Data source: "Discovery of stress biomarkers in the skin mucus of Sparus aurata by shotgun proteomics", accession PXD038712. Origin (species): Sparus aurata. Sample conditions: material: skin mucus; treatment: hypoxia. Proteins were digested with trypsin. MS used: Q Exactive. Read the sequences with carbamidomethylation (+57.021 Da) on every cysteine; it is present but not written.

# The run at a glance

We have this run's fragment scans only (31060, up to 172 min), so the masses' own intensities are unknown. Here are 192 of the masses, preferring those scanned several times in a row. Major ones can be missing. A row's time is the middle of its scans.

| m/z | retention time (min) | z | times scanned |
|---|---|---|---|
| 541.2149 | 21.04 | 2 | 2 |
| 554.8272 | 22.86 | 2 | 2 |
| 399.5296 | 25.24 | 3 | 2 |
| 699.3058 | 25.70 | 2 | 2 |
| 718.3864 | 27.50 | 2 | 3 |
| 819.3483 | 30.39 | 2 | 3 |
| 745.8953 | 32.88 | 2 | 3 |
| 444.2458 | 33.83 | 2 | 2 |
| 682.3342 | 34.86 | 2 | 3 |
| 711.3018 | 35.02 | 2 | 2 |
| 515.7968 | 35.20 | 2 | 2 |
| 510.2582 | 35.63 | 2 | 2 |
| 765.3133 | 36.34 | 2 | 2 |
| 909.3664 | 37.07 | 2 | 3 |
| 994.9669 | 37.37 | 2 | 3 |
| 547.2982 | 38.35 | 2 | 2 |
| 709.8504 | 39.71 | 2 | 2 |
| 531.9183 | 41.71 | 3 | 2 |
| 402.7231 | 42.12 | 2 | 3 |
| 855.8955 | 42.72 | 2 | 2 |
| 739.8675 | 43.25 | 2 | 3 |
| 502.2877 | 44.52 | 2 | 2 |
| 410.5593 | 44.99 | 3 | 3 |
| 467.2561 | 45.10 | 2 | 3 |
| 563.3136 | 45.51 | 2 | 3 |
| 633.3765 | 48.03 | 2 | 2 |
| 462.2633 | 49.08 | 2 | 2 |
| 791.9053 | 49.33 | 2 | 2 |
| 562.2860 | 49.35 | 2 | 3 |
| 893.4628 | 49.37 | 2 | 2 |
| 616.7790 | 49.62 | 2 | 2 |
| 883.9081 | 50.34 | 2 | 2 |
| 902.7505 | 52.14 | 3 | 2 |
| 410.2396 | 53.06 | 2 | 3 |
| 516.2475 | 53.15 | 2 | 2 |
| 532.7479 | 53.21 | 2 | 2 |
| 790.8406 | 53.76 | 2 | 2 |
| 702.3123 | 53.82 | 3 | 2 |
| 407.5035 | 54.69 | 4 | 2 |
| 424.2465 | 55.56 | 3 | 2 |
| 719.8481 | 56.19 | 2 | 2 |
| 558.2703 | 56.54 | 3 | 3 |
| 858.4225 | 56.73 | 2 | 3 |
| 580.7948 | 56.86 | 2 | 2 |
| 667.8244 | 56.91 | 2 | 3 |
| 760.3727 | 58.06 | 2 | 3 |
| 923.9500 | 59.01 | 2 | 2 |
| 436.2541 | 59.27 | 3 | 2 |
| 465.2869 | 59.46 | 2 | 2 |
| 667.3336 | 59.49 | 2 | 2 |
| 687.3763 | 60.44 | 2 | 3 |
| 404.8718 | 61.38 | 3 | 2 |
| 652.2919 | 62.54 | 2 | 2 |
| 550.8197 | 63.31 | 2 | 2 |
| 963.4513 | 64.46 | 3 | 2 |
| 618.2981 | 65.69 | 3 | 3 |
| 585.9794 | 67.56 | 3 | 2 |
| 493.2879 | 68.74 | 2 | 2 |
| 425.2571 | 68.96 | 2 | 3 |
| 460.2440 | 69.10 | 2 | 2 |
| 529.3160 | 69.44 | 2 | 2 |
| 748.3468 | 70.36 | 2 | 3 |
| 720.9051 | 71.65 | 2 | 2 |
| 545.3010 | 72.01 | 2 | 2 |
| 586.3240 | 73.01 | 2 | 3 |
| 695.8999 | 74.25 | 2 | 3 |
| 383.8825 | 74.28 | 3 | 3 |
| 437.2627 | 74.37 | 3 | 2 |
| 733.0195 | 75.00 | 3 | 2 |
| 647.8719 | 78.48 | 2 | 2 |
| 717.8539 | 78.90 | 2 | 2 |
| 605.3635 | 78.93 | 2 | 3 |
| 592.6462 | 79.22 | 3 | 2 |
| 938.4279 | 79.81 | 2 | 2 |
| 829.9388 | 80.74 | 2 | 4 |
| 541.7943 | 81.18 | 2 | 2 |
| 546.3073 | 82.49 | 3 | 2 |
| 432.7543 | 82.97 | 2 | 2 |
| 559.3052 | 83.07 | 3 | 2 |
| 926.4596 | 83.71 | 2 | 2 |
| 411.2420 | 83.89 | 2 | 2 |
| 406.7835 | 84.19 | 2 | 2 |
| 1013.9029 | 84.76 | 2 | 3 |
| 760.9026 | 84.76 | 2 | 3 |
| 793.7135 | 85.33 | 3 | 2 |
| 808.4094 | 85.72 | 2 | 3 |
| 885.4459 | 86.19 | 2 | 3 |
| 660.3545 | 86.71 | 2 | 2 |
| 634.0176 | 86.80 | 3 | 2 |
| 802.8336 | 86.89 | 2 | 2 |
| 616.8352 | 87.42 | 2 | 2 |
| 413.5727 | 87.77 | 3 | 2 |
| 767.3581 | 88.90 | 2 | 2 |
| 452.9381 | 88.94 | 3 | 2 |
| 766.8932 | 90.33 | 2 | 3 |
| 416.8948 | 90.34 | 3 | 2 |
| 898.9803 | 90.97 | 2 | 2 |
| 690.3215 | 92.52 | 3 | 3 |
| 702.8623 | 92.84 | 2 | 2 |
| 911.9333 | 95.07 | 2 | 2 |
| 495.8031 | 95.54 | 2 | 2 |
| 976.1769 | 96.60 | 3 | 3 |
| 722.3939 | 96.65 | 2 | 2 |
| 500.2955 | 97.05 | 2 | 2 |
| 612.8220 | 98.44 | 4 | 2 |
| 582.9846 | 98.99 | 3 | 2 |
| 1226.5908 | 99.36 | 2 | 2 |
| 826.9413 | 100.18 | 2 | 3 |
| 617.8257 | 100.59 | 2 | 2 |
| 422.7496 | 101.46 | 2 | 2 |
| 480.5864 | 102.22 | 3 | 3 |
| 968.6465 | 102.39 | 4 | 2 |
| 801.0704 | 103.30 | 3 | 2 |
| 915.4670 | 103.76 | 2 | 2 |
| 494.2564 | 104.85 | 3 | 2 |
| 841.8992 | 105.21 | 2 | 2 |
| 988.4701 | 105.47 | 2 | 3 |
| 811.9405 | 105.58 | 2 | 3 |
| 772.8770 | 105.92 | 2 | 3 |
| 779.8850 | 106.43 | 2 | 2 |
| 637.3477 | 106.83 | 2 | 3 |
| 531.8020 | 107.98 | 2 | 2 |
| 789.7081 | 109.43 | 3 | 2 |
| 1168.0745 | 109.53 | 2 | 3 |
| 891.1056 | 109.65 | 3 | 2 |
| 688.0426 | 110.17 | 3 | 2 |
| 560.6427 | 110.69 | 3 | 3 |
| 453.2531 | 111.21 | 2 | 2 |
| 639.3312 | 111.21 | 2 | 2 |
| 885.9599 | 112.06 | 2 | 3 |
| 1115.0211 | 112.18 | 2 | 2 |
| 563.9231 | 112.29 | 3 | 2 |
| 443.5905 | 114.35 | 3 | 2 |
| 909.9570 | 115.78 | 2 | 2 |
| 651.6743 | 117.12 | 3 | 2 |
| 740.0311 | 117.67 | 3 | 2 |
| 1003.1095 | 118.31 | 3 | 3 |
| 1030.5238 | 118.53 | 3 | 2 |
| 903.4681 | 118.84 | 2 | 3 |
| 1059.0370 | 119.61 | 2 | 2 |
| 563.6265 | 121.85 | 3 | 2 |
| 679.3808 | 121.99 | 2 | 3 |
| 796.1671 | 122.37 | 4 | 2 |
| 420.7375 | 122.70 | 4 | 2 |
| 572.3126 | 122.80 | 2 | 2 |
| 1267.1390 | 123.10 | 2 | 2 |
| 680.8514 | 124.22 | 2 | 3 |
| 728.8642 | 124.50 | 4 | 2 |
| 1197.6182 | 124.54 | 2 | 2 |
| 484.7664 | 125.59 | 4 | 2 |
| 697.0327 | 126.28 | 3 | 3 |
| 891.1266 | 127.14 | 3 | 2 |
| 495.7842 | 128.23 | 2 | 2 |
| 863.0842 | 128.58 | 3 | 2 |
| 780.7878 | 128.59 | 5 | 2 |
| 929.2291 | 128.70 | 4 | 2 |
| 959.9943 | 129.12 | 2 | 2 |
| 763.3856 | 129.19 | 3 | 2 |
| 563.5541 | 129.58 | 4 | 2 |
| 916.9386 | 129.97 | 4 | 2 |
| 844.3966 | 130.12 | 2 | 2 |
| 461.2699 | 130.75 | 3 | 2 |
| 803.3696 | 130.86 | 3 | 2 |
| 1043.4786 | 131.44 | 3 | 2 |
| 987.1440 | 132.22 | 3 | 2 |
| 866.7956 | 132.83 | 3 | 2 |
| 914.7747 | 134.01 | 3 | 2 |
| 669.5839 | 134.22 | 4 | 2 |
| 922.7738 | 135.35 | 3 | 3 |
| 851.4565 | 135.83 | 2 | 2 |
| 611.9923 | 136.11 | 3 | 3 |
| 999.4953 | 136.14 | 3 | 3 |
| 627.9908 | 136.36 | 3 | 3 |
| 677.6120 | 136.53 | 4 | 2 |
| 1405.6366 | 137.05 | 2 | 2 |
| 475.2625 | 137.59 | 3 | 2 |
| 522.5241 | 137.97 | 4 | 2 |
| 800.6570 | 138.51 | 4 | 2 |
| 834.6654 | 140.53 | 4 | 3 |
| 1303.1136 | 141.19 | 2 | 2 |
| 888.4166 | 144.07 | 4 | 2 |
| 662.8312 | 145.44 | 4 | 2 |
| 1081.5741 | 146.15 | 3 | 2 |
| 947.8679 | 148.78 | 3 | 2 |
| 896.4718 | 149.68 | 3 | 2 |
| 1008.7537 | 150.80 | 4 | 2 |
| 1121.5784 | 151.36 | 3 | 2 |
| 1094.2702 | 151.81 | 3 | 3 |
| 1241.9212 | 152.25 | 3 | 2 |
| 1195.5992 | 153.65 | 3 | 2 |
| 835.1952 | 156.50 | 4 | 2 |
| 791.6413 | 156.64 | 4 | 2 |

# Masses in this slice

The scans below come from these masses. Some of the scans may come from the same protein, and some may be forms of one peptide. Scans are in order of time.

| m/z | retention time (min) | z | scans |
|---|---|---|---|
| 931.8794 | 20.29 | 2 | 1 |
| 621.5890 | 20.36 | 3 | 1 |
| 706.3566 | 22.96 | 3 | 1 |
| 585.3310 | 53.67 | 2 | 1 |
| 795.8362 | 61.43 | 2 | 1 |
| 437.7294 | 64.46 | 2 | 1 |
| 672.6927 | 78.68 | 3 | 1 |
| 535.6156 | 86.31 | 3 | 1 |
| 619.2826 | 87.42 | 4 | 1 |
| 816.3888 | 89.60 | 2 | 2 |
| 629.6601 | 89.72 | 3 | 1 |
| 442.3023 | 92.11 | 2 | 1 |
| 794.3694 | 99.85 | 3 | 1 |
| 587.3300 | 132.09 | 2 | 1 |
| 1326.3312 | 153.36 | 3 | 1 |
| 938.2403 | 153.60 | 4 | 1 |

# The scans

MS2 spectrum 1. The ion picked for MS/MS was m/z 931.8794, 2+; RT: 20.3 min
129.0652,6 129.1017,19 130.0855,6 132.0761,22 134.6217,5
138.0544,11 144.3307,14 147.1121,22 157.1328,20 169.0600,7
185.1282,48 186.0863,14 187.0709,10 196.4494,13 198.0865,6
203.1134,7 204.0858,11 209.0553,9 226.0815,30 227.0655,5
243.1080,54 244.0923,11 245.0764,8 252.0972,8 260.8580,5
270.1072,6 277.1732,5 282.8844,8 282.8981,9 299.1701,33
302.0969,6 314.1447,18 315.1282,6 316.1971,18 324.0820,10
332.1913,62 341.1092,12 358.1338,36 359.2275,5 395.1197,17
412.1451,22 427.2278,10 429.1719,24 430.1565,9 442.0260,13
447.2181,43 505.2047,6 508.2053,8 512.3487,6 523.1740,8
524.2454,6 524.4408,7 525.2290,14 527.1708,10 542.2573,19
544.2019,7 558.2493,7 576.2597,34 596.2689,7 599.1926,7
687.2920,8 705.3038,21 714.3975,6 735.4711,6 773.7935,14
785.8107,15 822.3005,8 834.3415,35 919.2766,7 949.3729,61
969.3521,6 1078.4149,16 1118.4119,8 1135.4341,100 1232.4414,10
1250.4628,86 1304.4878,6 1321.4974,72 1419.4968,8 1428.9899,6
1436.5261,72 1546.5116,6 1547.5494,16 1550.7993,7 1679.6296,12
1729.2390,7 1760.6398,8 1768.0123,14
Peak assignments:
y1+: 147.1121
y3+: 332.1913
y4+: 447.2181
y5+: 576.2597
y6+: 705.3038
y7+: 834.3415
y8+: 949.3729
y9+: 1078.4149
y10+: 1135.4341
y11+: 1250.4628
y12+: 1321.4974
y13+: 1436.5261
b2+: 185.1282
b3+: 299.1701
b4+: 427.2278
b5+: 542.2573
y1-H2O+: 129.1017
y1-NH3+: 130.0855
y5-H2O+: 558.2493
y6-H2O+: 687.2920
y10-NH3+: 1118.4119
y11-H2O+: 1232.4414
y13-NH3+: 1419.4968
y14-NH3+: 1547.5494
y14-H2O++: 773.7935
b5-H2O+: 524.2454
b5-NH3+: 525.2290
b6-NH3+: 596.2689
a2+: 157.1328
AN internal: 186.0863
DA internal: 187.0709
ED-H2O internal: 227.0655
NQ internal: 243.1080
QD internal: 244.0923
ED internal: 245.0764
DAD internal: 302.0969
ANQ internal: 314.1447
QDA internal: 315.1282
NQD internal: 358.1338
ANQD internal: 429.1719
QDAD internal: 430.1565
Candidate: IANQDADGEDEEEDGQK (very strong)
Source protein: Coiled-coil and C2 domain-containing protein 1B (CC2D1A, A0A671TIV2)

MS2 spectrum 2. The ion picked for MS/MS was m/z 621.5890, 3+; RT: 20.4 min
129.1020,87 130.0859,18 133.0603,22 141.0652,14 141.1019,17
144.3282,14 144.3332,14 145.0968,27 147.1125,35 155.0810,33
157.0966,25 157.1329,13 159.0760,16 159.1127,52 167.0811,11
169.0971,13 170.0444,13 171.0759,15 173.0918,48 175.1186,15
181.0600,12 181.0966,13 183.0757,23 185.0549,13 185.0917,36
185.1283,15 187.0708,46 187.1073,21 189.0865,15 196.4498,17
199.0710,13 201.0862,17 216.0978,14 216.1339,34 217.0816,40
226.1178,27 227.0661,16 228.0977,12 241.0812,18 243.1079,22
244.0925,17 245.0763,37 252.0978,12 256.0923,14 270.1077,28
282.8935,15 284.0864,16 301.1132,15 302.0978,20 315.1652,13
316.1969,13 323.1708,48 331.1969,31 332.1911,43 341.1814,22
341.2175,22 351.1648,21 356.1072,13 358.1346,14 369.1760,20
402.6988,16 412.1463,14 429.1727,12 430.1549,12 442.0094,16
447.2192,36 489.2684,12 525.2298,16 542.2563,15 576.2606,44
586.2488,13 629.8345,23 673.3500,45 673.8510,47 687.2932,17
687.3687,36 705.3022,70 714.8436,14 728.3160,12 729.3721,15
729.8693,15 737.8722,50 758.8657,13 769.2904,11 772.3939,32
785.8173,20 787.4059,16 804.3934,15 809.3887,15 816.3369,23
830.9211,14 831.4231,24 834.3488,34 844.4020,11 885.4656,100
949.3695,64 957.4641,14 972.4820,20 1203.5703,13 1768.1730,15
The same neutral mass as scan 1, at another charge and at about the same time. Shared peaks include that scan's b5+, y1+, y3+, y4+, y5+, y6+, y7+ and y8+.
Peak assignments:
y1+: 147.1125
y3+: 332.1911
y4+: 447.2192
y5+: 576.2606
y6+: 705.3022
y7+: 834.3488
y8+: 949.3695
b2+: 185.1283
b5+: 542.2563
b7+: 728.3160
y1-H2O+: 129.1020
y1-NH3+: 130.0859
y3-NH3+: 315.1652
y6-H2O+: 687.2932
y7-H2O+: 816.3369
b5-NH3+: 525.2298
a2+: 157.1329
Candidate: IANQDADGEDEEEDGQK (very strong)
Source protein: Coiled-coil and C2 domain-containing protein 1B (CC2D1A, A0A671TIV2)
Probably co-isolated: EASVESSASKPTPTGTPSK [z=3] - b2+ 201.0862, y3+ 331.1969, y5+ 489.2684, y7+ 687.3687, y9+ 885.4656

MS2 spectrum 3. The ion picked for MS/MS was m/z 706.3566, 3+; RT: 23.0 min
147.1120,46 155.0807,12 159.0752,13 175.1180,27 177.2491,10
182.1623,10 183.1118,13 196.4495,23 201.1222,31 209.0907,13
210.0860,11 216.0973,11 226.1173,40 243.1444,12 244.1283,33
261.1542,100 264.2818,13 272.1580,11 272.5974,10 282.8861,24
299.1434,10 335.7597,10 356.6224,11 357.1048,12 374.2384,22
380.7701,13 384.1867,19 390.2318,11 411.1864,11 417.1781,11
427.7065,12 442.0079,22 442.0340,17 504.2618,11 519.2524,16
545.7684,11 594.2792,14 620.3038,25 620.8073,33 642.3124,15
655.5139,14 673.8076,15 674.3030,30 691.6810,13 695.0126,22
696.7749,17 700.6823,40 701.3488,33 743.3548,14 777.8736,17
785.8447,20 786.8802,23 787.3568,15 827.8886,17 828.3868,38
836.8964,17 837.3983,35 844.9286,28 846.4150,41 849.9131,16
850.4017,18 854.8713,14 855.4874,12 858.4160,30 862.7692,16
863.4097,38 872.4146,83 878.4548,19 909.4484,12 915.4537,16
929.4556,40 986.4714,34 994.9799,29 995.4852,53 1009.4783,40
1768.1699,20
Peak assignments:
y1+: 147.1120
y2+: 261.1542
y3+: 374.2384
y9+: 878.4548
y17++: 844.9286
y18++: 909.4484
y20++: 994.9799
b6+: 642.3124
b12++: 620.3038
b17++: 836.8964
b18++: 872.4146
y2-H2O+: 243.1444
y2-NH3+: 244.1283
y16-NH3++: 786.8802
y20-NH3++: 986.4714
b17-H2O++: 827.8886
b17-NH3++: 828.3868
b18-H2O++: 863.4097
precursor-NH3+++: 700.6823
b12++ 13C: 620.8073
y20++ 13C: 995.4852
Candidate: KGNEVNTGRPADSTGSTAINK (very strong)
Source protein: Huntingtin (HTT, A0A671YLK0)

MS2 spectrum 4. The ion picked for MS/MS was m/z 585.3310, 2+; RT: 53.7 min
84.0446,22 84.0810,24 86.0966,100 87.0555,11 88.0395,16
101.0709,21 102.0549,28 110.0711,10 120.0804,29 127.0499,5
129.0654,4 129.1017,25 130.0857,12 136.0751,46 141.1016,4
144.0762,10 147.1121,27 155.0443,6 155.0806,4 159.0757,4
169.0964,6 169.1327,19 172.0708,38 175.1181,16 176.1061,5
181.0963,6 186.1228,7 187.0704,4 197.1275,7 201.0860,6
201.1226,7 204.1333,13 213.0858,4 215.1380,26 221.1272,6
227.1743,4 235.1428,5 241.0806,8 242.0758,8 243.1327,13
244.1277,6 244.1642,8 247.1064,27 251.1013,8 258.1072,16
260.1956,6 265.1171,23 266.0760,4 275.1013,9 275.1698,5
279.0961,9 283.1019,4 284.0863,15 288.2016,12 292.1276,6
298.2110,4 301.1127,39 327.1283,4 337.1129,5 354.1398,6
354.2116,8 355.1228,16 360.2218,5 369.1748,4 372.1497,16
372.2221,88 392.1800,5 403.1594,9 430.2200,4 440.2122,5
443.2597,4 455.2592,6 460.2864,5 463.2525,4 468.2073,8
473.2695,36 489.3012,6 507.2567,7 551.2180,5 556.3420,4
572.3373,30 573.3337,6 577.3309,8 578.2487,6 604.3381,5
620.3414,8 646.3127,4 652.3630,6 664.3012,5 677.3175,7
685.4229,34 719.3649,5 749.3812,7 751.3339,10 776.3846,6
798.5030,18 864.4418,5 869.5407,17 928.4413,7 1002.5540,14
Peak assignments:
y1+: 147.1121
y2+: 204.1333
y3+: 275.1698
y4+: 372.2221
y5+: 473.2695
y6+: 572.3373
y7+: 685.4229
y8+: 798.5030
y9+: 869.5407
b2+: 172.0708
b3+: 301.1127
b4+: 372.1497
y1-H2O+: 129.1017
y1-NH3+: 130.0857
y2-H2O+: 186.1228
y4-H2O+: 354.2116
y5-H2O+: 455.2592
b2-NH3+: 155.0443
b3-H2O+: 283.1019
b3-NH3+: 284.0863
b4-H2O+: 354.1398
b4-NH3+: 355.1228
b5-NH3+: 468.2073
a1+: 87.0555
a2+: 144.0762
AG-CO internal: 101.0709
AG internal: 129.0654
PA-CO internal: 141.1016
GE-CO internal: 159.0757
PA internal: 169.0964
GE internal: 187.0704
EA internal: 201.0860
VT internal: 201.1226
LL internal: 227.1743
GEA internal: 258.1072
ALL internal: 298.2110
immonium E-H2O: 84.0446
immonium K-NH3: 84.0810
immonium L/I: 86.0966
immonium E: 102.0549
Candidate: NGEALLVTPAGK (very strong)
Source protein: 15-hydroxyprostaglandin dehydrogenase [NAD(+)] (zgc:56585, A0A671YDM0)

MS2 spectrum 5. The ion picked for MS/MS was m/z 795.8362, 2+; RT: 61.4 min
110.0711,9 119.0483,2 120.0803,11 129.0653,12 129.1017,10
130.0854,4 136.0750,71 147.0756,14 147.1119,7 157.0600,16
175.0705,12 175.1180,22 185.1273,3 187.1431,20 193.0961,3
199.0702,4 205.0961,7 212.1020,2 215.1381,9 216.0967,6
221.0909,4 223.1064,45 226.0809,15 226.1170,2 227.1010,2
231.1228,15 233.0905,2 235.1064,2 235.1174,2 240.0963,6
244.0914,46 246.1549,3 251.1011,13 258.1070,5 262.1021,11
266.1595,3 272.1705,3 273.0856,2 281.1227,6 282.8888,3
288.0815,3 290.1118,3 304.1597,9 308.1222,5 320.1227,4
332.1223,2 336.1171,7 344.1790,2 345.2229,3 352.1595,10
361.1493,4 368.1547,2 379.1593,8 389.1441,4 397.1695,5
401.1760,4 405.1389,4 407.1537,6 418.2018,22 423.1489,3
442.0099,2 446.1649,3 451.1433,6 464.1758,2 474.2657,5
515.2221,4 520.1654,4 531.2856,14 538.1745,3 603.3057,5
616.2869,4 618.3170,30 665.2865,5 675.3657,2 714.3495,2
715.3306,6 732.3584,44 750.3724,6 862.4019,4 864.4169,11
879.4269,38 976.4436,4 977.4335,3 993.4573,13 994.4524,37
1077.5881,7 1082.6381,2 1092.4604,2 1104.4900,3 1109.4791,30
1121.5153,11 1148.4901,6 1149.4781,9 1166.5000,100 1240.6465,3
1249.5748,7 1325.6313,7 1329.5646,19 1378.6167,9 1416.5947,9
Peak assignments:
y1+: 175.1180
y2+: 304.1597
y3+: 418.2018
y4+: 531.2856
y5+: 618.3170
y6+: 732.3584
y7+: 879.4269
y8+: 994.4524
y9+: 1109.4791
y10+: 1166.5000
y11+: 1329.5646
y11++: 665.2865
y12+: 1416.5947
b2+: 175.0705
b3+: 262.1021
y3-NH3+: 401.1760
y6-H2O+: 714.3495
y6-NH3+: 715.3306
y7-NH3+: 862.4019
y8-H2O+: 976.4436
y8-NH3+: 977.4335
y9-NH3+: 1092.4604
y10-H2O+: 1148.4901
y10-NH3+: 1149.4781
b2-H2O+: 157.0600
b3-H2O+: 244.0914
b4-H2O+: 407.1537
b5-H2O+: 464.1758
a2+: 147.0756
YG-CO internal: 193.0961
YG internal: 221.0909
SY-CO internal: 223.1064
SY-H2O internal: 233.0905
SY internal: 251.1011
GDD internal: 288.0815
SYG-H2O internal: 290.1118
SYG internal: 308.1222
YGD internal: 336.1171
SYGD internal: 423.1489
YGDD internal: 451.1433
immonium F: 120.0803
immonium Y: 136.0750
Candidate: SSSYGDDFNSLNER (very strong)
Source protein: Mixed lineage kinase domain like pseudokinase (MLKL, A0A671U353)

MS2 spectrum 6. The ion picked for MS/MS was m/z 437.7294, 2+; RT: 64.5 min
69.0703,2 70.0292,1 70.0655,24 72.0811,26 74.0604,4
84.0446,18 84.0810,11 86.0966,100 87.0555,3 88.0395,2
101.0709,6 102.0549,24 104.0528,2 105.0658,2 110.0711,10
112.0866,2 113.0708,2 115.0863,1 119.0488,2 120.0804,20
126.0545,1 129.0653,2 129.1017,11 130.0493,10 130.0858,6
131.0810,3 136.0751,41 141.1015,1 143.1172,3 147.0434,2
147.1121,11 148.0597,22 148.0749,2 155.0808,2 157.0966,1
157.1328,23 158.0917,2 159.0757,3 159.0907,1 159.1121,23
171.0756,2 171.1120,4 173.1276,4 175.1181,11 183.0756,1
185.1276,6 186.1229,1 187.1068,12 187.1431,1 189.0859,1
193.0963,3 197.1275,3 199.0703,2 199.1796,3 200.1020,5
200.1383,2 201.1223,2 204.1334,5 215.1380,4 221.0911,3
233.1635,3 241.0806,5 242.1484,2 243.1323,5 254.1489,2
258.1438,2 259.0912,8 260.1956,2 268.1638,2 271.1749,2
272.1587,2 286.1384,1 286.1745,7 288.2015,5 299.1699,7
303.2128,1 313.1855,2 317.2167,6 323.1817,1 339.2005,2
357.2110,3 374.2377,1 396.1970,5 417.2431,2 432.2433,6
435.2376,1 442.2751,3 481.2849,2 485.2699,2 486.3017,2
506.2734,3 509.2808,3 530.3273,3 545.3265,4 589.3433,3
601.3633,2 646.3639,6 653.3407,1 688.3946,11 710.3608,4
Peak assignments:
y1+: 148.0597
b2+: 187.1068
b3+: 286.1745
b4+: 357.2110
b5+: 485.2699
y1-H2O+: 130.0493
y2-H2O+: 259.0912
b3-H2O+: 268.1638
b4-H2O+: 339.2005
a2+: 159.1121
VAQ internal: 299.1699
AQL internal: 313.1855
immonium V: 72.0811
immonium E-H2O: 84.0446
immonium L/I: 86.0966
immonium Q: 101.0709
immonium E: 102.0549
Candidate: SVVAQLEE (strong)
Source protein: a variant or close relative of Mixed lineage kinase domain like pseudokinase (MLKL, A0A671U353)
Probably co-isolated: TGIALEIR [z=2] - b2+ 159.0757, y1+ 175.1181, b3+ 272.1587, y2+ 288.2015, y3+ 417.2431, y4+ 530.3273, y5+ 601.3633

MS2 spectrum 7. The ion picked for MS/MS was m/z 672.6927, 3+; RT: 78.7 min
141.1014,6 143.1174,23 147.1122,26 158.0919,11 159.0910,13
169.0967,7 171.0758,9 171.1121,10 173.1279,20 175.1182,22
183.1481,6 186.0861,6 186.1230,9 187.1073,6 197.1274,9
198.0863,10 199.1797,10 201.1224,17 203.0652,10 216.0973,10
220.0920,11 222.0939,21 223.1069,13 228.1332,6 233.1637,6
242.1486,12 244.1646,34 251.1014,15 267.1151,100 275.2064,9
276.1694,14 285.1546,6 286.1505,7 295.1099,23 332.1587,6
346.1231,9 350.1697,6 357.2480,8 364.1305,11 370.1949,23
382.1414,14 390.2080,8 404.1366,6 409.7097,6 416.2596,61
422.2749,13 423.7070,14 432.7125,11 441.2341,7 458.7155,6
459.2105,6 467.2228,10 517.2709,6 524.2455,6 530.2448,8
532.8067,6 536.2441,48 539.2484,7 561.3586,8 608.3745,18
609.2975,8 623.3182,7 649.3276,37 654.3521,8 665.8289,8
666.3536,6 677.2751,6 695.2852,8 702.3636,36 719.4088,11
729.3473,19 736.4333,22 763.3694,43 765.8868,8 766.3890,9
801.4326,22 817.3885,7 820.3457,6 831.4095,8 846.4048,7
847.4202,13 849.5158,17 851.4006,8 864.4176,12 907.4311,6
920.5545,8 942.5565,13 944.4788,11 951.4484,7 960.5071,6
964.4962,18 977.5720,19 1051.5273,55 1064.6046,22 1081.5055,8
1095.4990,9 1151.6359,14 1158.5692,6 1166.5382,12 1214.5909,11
Peak assignments:
y1+: 147.1122
y2+: 275.2064
y3+: 422.2749
y5+: 608.3745
y6+: 736.4333
y7+: 849.5158
y8+: 920.5545
y9+: 977.5720
y10+: 1064.6046
y10++: 532.8067
y11+: 1151.6359
b4+: 536.2441
b5+: 649.3276
b6+: 763.3694
b7+: 864.4176
b7++: 432.7125
b8+: 951.4484
b10+: 1095.4990
b11+: 1166.5382
y6-NH3+: 719.4088
y7-H2O++: 416.2596
b7-H2O+: 846.4048
b7-H2O++: 423.7070
b8-H2O++: 467.2228
b10-H2O++: 539.2484
precursor-H2O+++: 666.3536
SGA-H2O internal: 198.0863
SGA internal: 216.0973
GAI internal: 242.1486
Candidate: RYTDLNTSSGAIQSVFKK isolated at M+1 (very strong)
Source protein: Mixed lineage kinase domain like pseudokinase (MLKL, A0A671U353)

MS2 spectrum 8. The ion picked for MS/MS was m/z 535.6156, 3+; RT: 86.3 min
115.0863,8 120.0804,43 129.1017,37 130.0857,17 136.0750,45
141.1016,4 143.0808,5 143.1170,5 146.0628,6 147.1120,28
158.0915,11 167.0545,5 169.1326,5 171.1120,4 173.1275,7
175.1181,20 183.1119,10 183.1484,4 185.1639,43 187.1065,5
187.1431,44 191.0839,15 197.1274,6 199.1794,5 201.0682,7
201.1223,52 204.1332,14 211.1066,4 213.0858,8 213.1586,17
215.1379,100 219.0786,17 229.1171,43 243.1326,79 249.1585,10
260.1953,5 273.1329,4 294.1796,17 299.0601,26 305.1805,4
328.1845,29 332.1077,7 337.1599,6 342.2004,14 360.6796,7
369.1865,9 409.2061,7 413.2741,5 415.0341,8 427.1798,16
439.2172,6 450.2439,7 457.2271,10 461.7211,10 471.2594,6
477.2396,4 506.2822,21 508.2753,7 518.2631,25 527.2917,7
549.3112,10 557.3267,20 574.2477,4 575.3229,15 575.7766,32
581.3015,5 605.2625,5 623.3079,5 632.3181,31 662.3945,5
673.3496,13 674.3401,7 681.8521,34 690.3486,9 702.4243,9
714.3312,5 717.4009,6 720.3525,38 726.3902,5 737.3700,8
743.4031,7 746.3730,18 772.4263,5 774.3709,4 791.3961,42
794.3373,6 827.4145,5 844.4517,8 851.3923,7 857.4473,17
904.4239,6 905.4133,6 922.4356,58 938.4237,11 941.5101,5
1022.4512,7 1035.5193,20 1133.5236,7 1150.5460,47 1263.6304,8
Peak assignments:
y1+: 147.1120
y2+: 204.1332
y3+: 305.1805
y5+: 575.3229
y6+: 690.3486
y7+: 791.3961
y8+: 922.4356
y8++: 461.7211
y9+: 1035.5193
y9++: 518.2631
y10+: 1150.5460
y10++: 575.7766
y11+: 1263.6304
y11++: 632.3181
y12++: 681.8521
y13++: 746.3730
b2+: 243.1326
b3+: 342.2004
y1-H2O+: 129.1017
y1-NH3+: 130.0857
y2-NH3+: 187.1065
y7-NH3+: 774.3709
y8-H2O+: 904.4239
y8-NH3+: 905.4133
y10-NH3+: 1133.5236
y11-H2O++: 623.3079
y13-H2O++: 737.3700
a2+: 215.1379
VI-CO internal: 185.1639
EV-CO internal: 201.1223
EV-H2O internal: 211.1066
VI internal: 213.1586
EV internal: 229.1171
VID internal: 328.1845
EVID internal: 457.2271
Candidate: IEVIDIMTDRNTGK (very strong)
Source protein: Heterogeneous nuclear ribonucleoprotein A1b (HNRNPA1L2, A0A671X7L2)
Probably co-isolated: MSMPDVDFK [z=2] - b2+ 219.0786, y2+ 294.1796, y3+ 409.2061, y4+ 508.2753, y6+ 720.3525, y7+ 851.3923, y8+ 938.4237

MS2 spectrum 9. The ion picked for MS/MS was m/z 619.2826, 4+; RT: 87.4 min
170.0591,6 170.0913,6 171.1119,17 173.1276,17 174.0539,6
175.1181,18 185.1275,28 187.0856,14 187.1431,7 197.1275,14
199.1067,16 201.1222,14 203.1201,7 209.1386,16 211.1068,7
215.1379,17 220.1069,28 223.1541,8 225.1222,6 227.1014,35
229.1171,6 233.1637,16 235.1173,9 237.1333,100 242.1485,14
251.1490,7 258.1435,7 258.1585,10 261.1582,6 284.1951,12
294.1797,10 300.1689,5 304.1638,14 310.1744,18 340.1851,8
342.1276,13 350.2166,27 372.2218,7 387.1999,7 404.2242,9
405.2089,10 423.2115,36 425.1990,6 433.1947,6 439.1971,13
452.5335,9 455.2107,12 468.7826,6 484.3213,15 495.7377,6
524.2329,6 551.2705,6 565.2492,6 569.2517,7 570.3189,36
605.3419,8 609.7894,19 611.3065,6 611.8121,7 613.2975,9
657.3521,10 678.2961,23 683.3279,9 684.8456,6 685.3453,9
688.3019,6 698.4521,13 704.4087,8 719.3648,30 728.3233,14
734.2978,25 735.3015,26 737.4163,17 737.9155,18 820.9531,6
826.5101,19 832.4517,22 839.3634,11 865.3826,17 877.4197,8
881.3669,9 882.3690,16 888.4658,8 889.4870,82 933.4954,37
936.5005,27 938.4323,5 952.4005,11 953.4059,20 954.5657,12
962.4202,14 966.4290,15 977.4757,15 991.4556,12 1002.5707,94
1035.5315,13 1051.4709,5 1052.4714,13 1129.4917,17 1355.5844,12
Peak assignments:
y2+: 310.1744
y5+: 613.2975
y6+: 728.3233
y7+: 865.3826
y7++: 433.1947
y8+: 966.4290
y9+: 1129.4917
y9++: 565.2492
y11+: 1355.5844
y11++: 678.2961
y11+++: 452.5335
y16++: 962.4202
b5+: 551.2705
y16-H2O++: 953.4059
Candidate: GAWVHPEIDNPEYTHDATMYK (strong)
Source protein: Calreticulin (LOC115592024, A0A671Y4D4)

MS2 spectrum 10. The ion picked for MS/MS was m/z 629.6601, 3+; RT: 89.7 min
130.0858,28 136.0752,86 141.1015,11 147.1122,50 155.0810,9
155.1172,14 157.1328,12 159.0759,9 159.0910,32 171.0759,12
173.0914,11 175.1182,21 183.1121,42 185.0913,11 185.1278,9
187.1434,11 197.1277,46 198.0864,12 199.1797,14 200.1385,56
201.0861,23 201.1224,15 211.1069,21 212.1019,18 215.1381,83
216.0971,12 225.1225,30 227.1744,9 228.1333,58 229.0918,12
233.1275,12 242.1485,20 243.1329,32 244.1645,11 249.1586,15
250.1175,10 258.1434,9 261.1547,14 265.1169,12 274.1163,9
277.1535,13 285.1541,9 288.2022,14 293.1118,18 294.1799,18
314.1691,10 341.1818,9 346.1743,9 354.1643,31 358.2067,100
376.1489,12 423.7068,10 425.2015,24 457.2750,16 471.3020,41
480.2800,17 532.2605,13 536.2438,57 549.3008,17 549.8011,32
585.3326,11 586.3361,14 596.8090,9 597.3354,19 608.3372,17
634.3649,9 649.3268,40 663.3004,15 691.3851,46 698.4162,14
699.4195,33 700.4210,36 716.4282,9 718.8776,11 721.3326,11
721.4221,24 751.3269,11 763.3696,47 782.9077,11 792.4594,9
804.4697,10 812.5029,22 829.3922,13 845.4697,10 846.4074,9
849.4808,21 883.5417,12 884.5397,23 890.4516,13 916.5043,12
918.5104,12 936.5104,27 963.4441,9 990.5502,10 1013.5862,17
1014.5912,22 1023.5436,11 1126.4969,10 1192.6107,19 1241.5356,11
Peak assignments:
y1+: 147.1122
y2+: 294.1799
y3++: 197.1277
y4+: 480.2800
y5+: 608.3372
y6+: 721.4221
y7+: 792.4594
y8+: 849.4808
y9+: 936.5104
y10+: 1023.5436
b4+: 536.2438
b5+: 649.3268
b6+: 763.3696
y1-NH3+: 130.0858
y2-NH3+: 277.1535
b7-H2O+: 846.4074
b7-H2O++: 423.7068
SGA-H2O internal: 198.0864
SGA internal: 216.0971
GAI internal: 242.1485
immonium Y: 136.0752
Candidate: RYTDLNTSSGAIQSVFK (very strong)
Source protein: Mixed lineage kinase domain like pseudokinase (MLKL, A0A671U353)
Probably co-isolated: LNYDWSDANLGYPARK [z=3] - b2+ 228.1333, y4+ 471.3020, y5+ 634.3649, y6+ 691.3851, y7+ 804.4697, y8+ 918.5104

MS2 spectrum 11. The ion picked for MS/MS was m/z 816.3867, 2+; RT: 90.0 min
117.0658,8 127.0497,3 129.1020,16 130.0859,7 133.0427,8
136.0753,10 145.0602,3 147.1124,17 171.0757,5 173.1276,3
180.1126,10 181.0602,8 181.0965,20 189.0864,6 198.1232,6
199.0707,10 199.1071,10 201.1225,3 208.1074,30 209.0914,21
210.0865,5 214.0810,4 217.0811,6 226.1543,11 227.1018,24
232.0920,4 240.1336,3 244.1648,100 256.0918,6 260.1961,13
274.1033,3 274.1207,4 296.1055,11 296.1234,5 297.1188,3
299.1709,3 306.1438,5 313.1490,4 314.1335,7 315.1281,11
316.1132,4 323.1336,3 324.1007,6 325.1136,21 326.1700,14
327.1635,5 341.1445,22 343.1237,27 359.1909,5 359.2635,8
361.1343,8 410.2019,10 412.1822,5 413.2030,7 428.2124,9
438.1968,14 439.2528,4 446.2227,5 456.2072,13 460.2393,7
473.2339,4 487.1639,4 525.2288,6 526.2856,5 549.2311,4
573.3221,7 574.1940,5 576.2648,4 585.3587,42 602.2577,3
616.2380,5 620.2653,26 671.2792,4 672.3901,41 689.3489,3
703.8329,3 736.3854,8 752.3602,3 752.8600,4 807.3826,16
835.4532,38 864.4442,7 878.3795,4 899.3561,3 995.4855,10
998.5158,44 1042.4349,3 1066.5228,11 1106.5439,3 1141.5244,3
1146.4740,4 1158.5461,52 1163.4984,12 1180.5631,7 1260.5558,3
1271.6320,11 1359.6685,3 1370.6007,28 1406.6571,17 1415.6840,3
Peak assignments:
y1+: 147.1124
y2+: 260.1961
y3+: 359.2635
y5+: 585.3587
y6+: 672.3901
y7+: 835.4532
y8+: 998.5158
y9+: 1158.5461
y10+: 1271.6320
y12+: 1415.6840
b2+: 217.0811
b3+: 274.1033
b4+: 361.1343
y1-H2O+: 129.1020
y1-NH3+: 130.0859
y9-NH3+: 1141.5244
b2-H2O+: 199.0707
b3-H2O+: 256.0918
b4-H2O+: 343.1237
b5-H2O+: 456.2072
b6-H2O+: 616.2380
a2+: 189.0864
precursor-H2O++: 807.3826
SGS-H2O internal: 214.0810
SGS internal: 232.0920
SPE-H2O internal: 296.1234
SPE internal: 314.1335
PEV internal: 326.1700
SPEV internal: 413.2030
PEVL internal: 439.2528
CYY internal: 487.1639
CYYS internal: 574.1940
immonium C(cam): 133.0427
immonium Y: 136.0753
Candidate: ESGSLCYYSPEVLK (very strong)
Source protein: Mixed lineage kinase domain like pseudokinase (MLKL, A0A671U353)

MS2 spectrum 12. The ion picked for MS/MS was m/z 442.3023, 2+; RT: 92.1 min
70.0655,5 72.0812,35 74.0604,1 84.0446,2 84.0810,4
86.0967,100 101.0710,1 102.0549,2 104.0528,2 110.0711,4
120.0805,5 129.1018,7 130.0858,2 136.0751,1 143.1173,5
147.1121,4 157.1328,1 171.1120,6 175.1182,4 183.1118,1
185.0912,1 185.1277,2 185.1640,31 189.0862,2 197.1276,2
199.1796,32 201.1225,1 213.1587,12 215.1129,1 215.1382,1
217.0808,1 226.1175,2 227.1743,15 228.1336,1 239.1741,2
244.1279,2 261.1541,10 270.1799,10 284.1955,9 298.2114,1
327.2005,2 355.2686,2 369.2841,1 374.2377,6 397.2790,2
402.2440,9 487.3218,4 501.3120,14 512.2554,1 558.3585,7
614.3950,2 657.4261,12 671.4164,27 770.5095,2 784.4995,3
Peak assignments:
y1+: 147.1121
y2+: 261.1541
y3+: 374.2377
y4+: 487.3218
y5+: 558.3585
y6+: 657.4261
y7+: 770.5095
b2+: 227.1743
b4+: 397.2790
y1-H2O+: 129.1018
y1-NH3+: 130.0858
y2-NH3+: 244.1279
a2+: 199.1796
a4+: 369.2841
VA-CO internal: 143.1173
AL-CO internal: 157.1328
VA internal: 171.1120
AL internal: 185.1277
LV-CO internal: 185.1640
LV internal: 213.1587
LN internal: 228.1336
LVA internal: 284.1955
ALL internal: 298.2114
immonium V: 72.0812
immonium K-NH3: 84.0810
immonium L/I: 86.0967
Candidate: LLVALLNK (very strong)
Source protein: Annexin (anxa14, A0A671VSA4)

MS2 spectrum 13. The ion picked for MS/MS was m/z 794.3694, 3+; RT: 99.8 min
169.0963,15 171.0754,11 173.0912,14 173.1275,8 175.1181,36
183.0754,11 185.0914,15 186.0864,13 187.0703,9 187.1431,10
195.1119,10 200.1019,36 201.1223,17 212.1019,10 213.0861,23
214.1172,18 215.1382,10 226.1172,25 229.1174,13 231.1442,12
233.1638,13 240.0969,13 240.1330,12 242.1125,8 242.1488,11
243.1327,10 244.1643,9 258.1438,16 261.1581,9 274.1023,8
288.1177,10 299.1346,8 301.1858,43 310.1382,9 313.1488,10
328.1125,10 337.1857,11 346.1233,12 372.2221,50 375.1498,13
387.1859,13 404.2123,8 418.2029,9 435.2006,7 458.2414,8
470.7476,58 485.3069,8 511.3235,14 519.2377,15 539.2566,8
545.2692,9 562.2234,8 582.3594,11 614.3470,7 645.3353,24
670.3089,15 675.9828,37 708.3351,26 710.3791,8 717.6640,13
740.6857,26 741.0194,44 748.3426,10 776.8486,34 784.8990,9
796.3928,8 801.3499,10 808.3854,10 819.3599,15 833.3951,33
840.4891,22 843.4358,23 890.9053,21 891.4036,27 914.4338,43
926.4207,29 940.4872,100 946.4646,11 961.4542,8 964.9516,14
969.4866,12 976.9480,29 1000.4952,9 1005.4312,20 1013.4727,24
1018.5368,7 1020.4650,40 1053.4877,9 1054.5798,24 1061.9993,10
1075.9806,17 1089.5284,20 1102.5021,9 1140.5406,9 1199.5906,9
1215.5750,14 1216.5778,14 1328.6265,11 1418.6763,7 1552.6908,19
Peak assignments:
y3+: 404.2123
y4+: 519.2377
y8+: 1089.5284
y8++: 545.2692
y12++: 748.3426
y13+: 1552.6908
y13++: 776.8486
y14++: 833.3951
y15++: 890.9053
y16++: 926.4207
y17++: 976.9480
y18++: 1020.4650
b3+: 214.1172
b20++: 1053.4877
y2-H2O+: 258.1438
y3-NH3+: 387.1859
y19-NH3++: 1075.9806
y15++ 13C: 891.4036
Candidate: AAAQSTADIGGFSDLRWDDQEK (very strong)
Source protein: Poly [ADP-ribose] polymerase (PARP1, A0A671XE96)

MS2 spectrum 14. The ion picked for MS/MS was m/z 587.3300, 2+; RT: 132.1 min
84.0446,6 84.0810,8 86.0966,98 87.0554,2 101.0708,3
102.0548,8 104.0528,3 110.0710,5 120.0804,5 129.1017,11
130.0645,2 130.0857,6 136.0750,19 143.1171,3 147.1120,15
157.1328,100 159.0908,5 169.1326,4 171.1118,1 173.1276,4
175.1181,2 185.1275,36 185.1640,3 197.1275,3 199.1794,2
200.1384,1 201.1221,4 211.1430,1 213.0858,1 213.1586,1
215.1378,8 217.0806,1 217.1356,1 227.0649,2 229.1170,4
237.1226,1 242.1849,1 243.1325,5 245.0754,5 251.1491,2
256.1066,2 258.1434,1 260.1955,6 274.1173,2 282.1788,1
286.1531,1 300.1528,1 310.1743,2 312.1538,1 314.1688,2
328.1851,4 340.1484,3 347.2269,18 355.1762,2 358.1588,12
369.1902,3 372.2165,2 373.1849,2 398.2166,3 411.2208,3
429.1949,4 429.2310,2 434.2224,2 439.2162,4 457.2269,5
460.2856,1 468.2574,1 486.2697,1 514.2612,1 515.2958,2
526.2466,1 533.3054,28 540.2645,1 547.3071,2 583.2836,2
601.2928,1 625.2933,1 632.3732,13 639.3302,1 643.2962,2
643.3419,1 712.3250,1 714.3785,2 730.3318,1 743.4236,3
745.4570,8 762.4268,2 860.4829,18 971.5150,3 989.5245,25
Peak assignments:
y1+: 147.1120
y2+: 260.1955
y3+: 347.2269
y4+: 533.3054
y5+: 632.3732
y6+: 745.4570
y7+: 860.4829
y8+: 989.5245
b2+: 185.1275
b3+: 314.1688
b4+: 429.1949
y1-H2O+: 129.1017
y1-NH3+: 130.0857
y2-H2O+: 242.1849
y4-H2O+: 515.2958
y8-H2O+: 971.5150
a2+: 157.1328
SI-CO internal: 173.1276
LV-CO internal: 185.1640
SI internal: 201.1221
LV internal: 213.1586
LE-CO internal: 215.1378
ED-CO internal: 217.0806
ED-H2O internal: 227.0649
DL internal: 229.1170
LE internal: 243.1325
ED internal: 245.0754
WS-H2O internal: 256.1066
WS internal: 274.1173
VW internal: 286.1531
DLV internal: 328.1851
LED-H2O internal: 340.1484
VWS-H2O internal: 355.1762
LED internal: 358.1588
VWS internal: 373.1849
EDLV internal: 457.2269
LVWS internal: 486.2697
DLVW internal: 514.2612
immonium E-H2O: 84.0446
immonium K-NH3: 84.0810
immonium L/I: 86.0966
immonium E: 102.0548
immonium W: 159.0908
Candidate: ALEDLVWSIK (very strong)
Source protein: Mixed lineage kinase domain like pseudokinase (MLKL, A0A671U353)

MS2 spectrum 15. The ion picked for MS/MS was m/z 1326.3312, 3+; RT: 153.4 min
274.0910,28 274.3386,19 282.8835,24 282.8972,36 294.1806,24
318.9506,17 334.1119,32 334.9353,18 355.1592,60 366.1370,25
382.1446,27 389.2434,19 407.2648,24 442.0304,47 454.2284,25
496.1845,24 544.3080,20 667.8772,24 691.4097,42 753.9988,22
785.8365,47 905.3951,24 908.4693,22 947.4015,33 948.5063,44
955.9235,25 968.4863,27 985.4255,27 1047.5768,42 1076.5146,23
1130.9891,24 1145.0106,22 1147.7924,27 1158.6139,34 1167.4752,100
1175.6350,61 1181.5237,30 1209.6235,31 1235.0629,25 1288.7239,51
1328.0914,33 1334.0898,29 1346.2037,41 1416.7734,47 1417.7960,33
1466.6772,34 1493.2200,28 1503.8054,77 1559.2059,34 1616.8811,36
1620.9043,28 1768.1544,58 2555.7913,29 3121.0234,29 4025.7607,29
Peak assignments:
y2+: 294.1806
y3+: 407.2648
y6+: 691.4097
y8+: 948.5063
y9+: 1047.5768
y10+: 1175.6350
y11+: 1288.7239
y13+: 1416.7734
y14+: 1503.8054
y15+: 1616.8811
b20++: 1130.9891
y10-NH3+: 1158.6139
Candidate: SSSYGDDFNSLNERLNDAFQVLSGALQVEQGNLLFK isolated at M+1 (strong)
Source protein: Mixed lineage kinase domain like pseudokinase (MLKL, A0A671U353)

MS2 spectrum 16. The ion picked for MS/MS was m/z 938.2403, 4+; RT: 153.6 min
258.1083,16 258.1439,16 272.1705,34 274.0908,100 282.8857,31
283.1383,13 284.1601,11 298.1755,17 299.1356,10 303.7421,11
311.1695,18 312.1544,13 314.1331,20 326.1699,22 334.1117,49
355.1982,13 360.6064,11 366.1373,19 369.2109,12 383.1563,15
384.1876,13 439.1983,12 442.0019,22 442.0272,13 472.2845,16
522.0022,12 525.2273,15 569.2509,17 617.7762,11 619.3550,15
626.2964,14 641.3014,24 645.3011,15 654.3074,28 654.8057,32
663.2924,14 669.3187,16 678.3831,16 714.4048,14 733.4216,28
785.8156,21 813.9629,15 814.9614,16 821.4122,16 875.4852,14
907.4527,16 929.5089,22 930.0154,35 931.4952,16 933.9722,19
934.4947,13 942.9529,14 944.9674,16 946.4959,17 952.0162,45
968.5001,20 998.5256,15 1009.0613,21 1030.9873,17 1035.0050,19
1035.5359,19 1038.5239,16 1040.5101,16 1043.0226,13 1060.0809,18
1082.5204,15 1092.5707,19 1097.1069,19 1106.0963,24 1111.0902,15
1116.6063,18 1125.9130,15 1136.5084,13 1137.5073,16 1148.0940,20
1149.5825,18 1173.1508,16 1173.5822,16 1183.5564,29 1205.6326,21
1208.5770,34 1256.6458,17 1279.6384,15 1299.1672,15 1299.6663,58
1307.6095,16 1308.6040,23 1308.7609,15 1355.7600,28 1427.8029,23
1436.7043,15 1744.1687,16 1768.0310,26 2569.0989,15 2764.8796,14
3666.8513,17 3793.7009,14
Peak assignments:
y5+: 619.3550
y12+: 1355.7600
y12++: 678.3831
y15++: 813.9629
y17++: 952.0162
b4+: 525.2273
b10+: 1137.5073
b10++: 569.2509
b12+: 1307.6095
b12++: 654.3074
b12-H2O++: 645.3011
precursor-NH3++++: 933.9722
b12++ 13C: 654.8057
b12+ 13C: 1308.6040
Candidate: QQMHLDSPEALGVLNTLFETVAPSSLRPVDMLLK (weak)
Source protein: Huntingtin (HTT, A0A671YLK0), if the peptide is right

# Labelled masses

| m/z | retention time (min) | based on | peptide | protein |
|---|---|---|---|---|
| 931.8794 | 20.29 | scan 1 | IANQDADGEDEEEDGQK | CC2D1A |
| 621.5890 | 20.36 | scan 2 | IANQDADGEDEEEDGQK | CC2D1A |
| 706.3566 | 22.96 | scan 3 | KGNEVNTGRPADSTGSTAINK | HTT |
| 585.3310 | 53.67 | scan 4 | NGEALLVTPAGK | 15-hydroxyprostaglandin dehydrogenase [NAD(+)] (A0A671YDM0) |
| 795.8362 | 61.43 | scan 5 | SSSYGDDFNSLNER | MLKL |
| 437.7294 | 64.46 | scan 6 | SVVAQLEE | a variant or close relative of MLKL |
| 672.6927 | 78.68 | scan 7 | RYTDLNTSSGAIQSVFKK isolated at M+1 | MLKL |
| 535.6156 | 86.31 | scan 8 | IEVIDIMTDRNTGK | HNRNPA1L2 |
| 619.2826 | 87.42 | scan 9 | GAWVHPEIDNPEYTHDATMYK | Calreticulin (A0A671Y4D4) |
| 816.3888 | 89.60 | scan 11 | ESGSLCYYSPEVLK | MLKL |
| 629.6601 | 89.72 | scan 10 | RYTDLNTSSGAIQSVFK | MLKL |
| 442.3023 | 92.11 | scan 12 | LLVALLNK | anxa14 |
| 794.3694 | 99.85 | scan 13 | AAAQSTADIGGFSDLRWDDQEK | PARP1 |
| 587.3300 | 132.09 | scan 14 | ALEDLVWSIK | MLKL |
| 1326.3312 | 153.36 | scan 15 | SSSYGDDFNSLNERLNDAFQVLSGALQVEQGNLLFK isolated at M+1 | MLKL |
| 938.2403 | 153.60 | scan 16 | QQMHLDSPEALGVLNTLFETVAPSSLRPVDMLLK (uncertain) | HTT, if the peptide is right |

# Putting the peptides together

- Scans 5, 6, 7, 10, 11, 14 and 15: 7 peptides of Mixed lineage kinase domain like pseudokinase (MLKL, A0A671U353) or of its close relatives.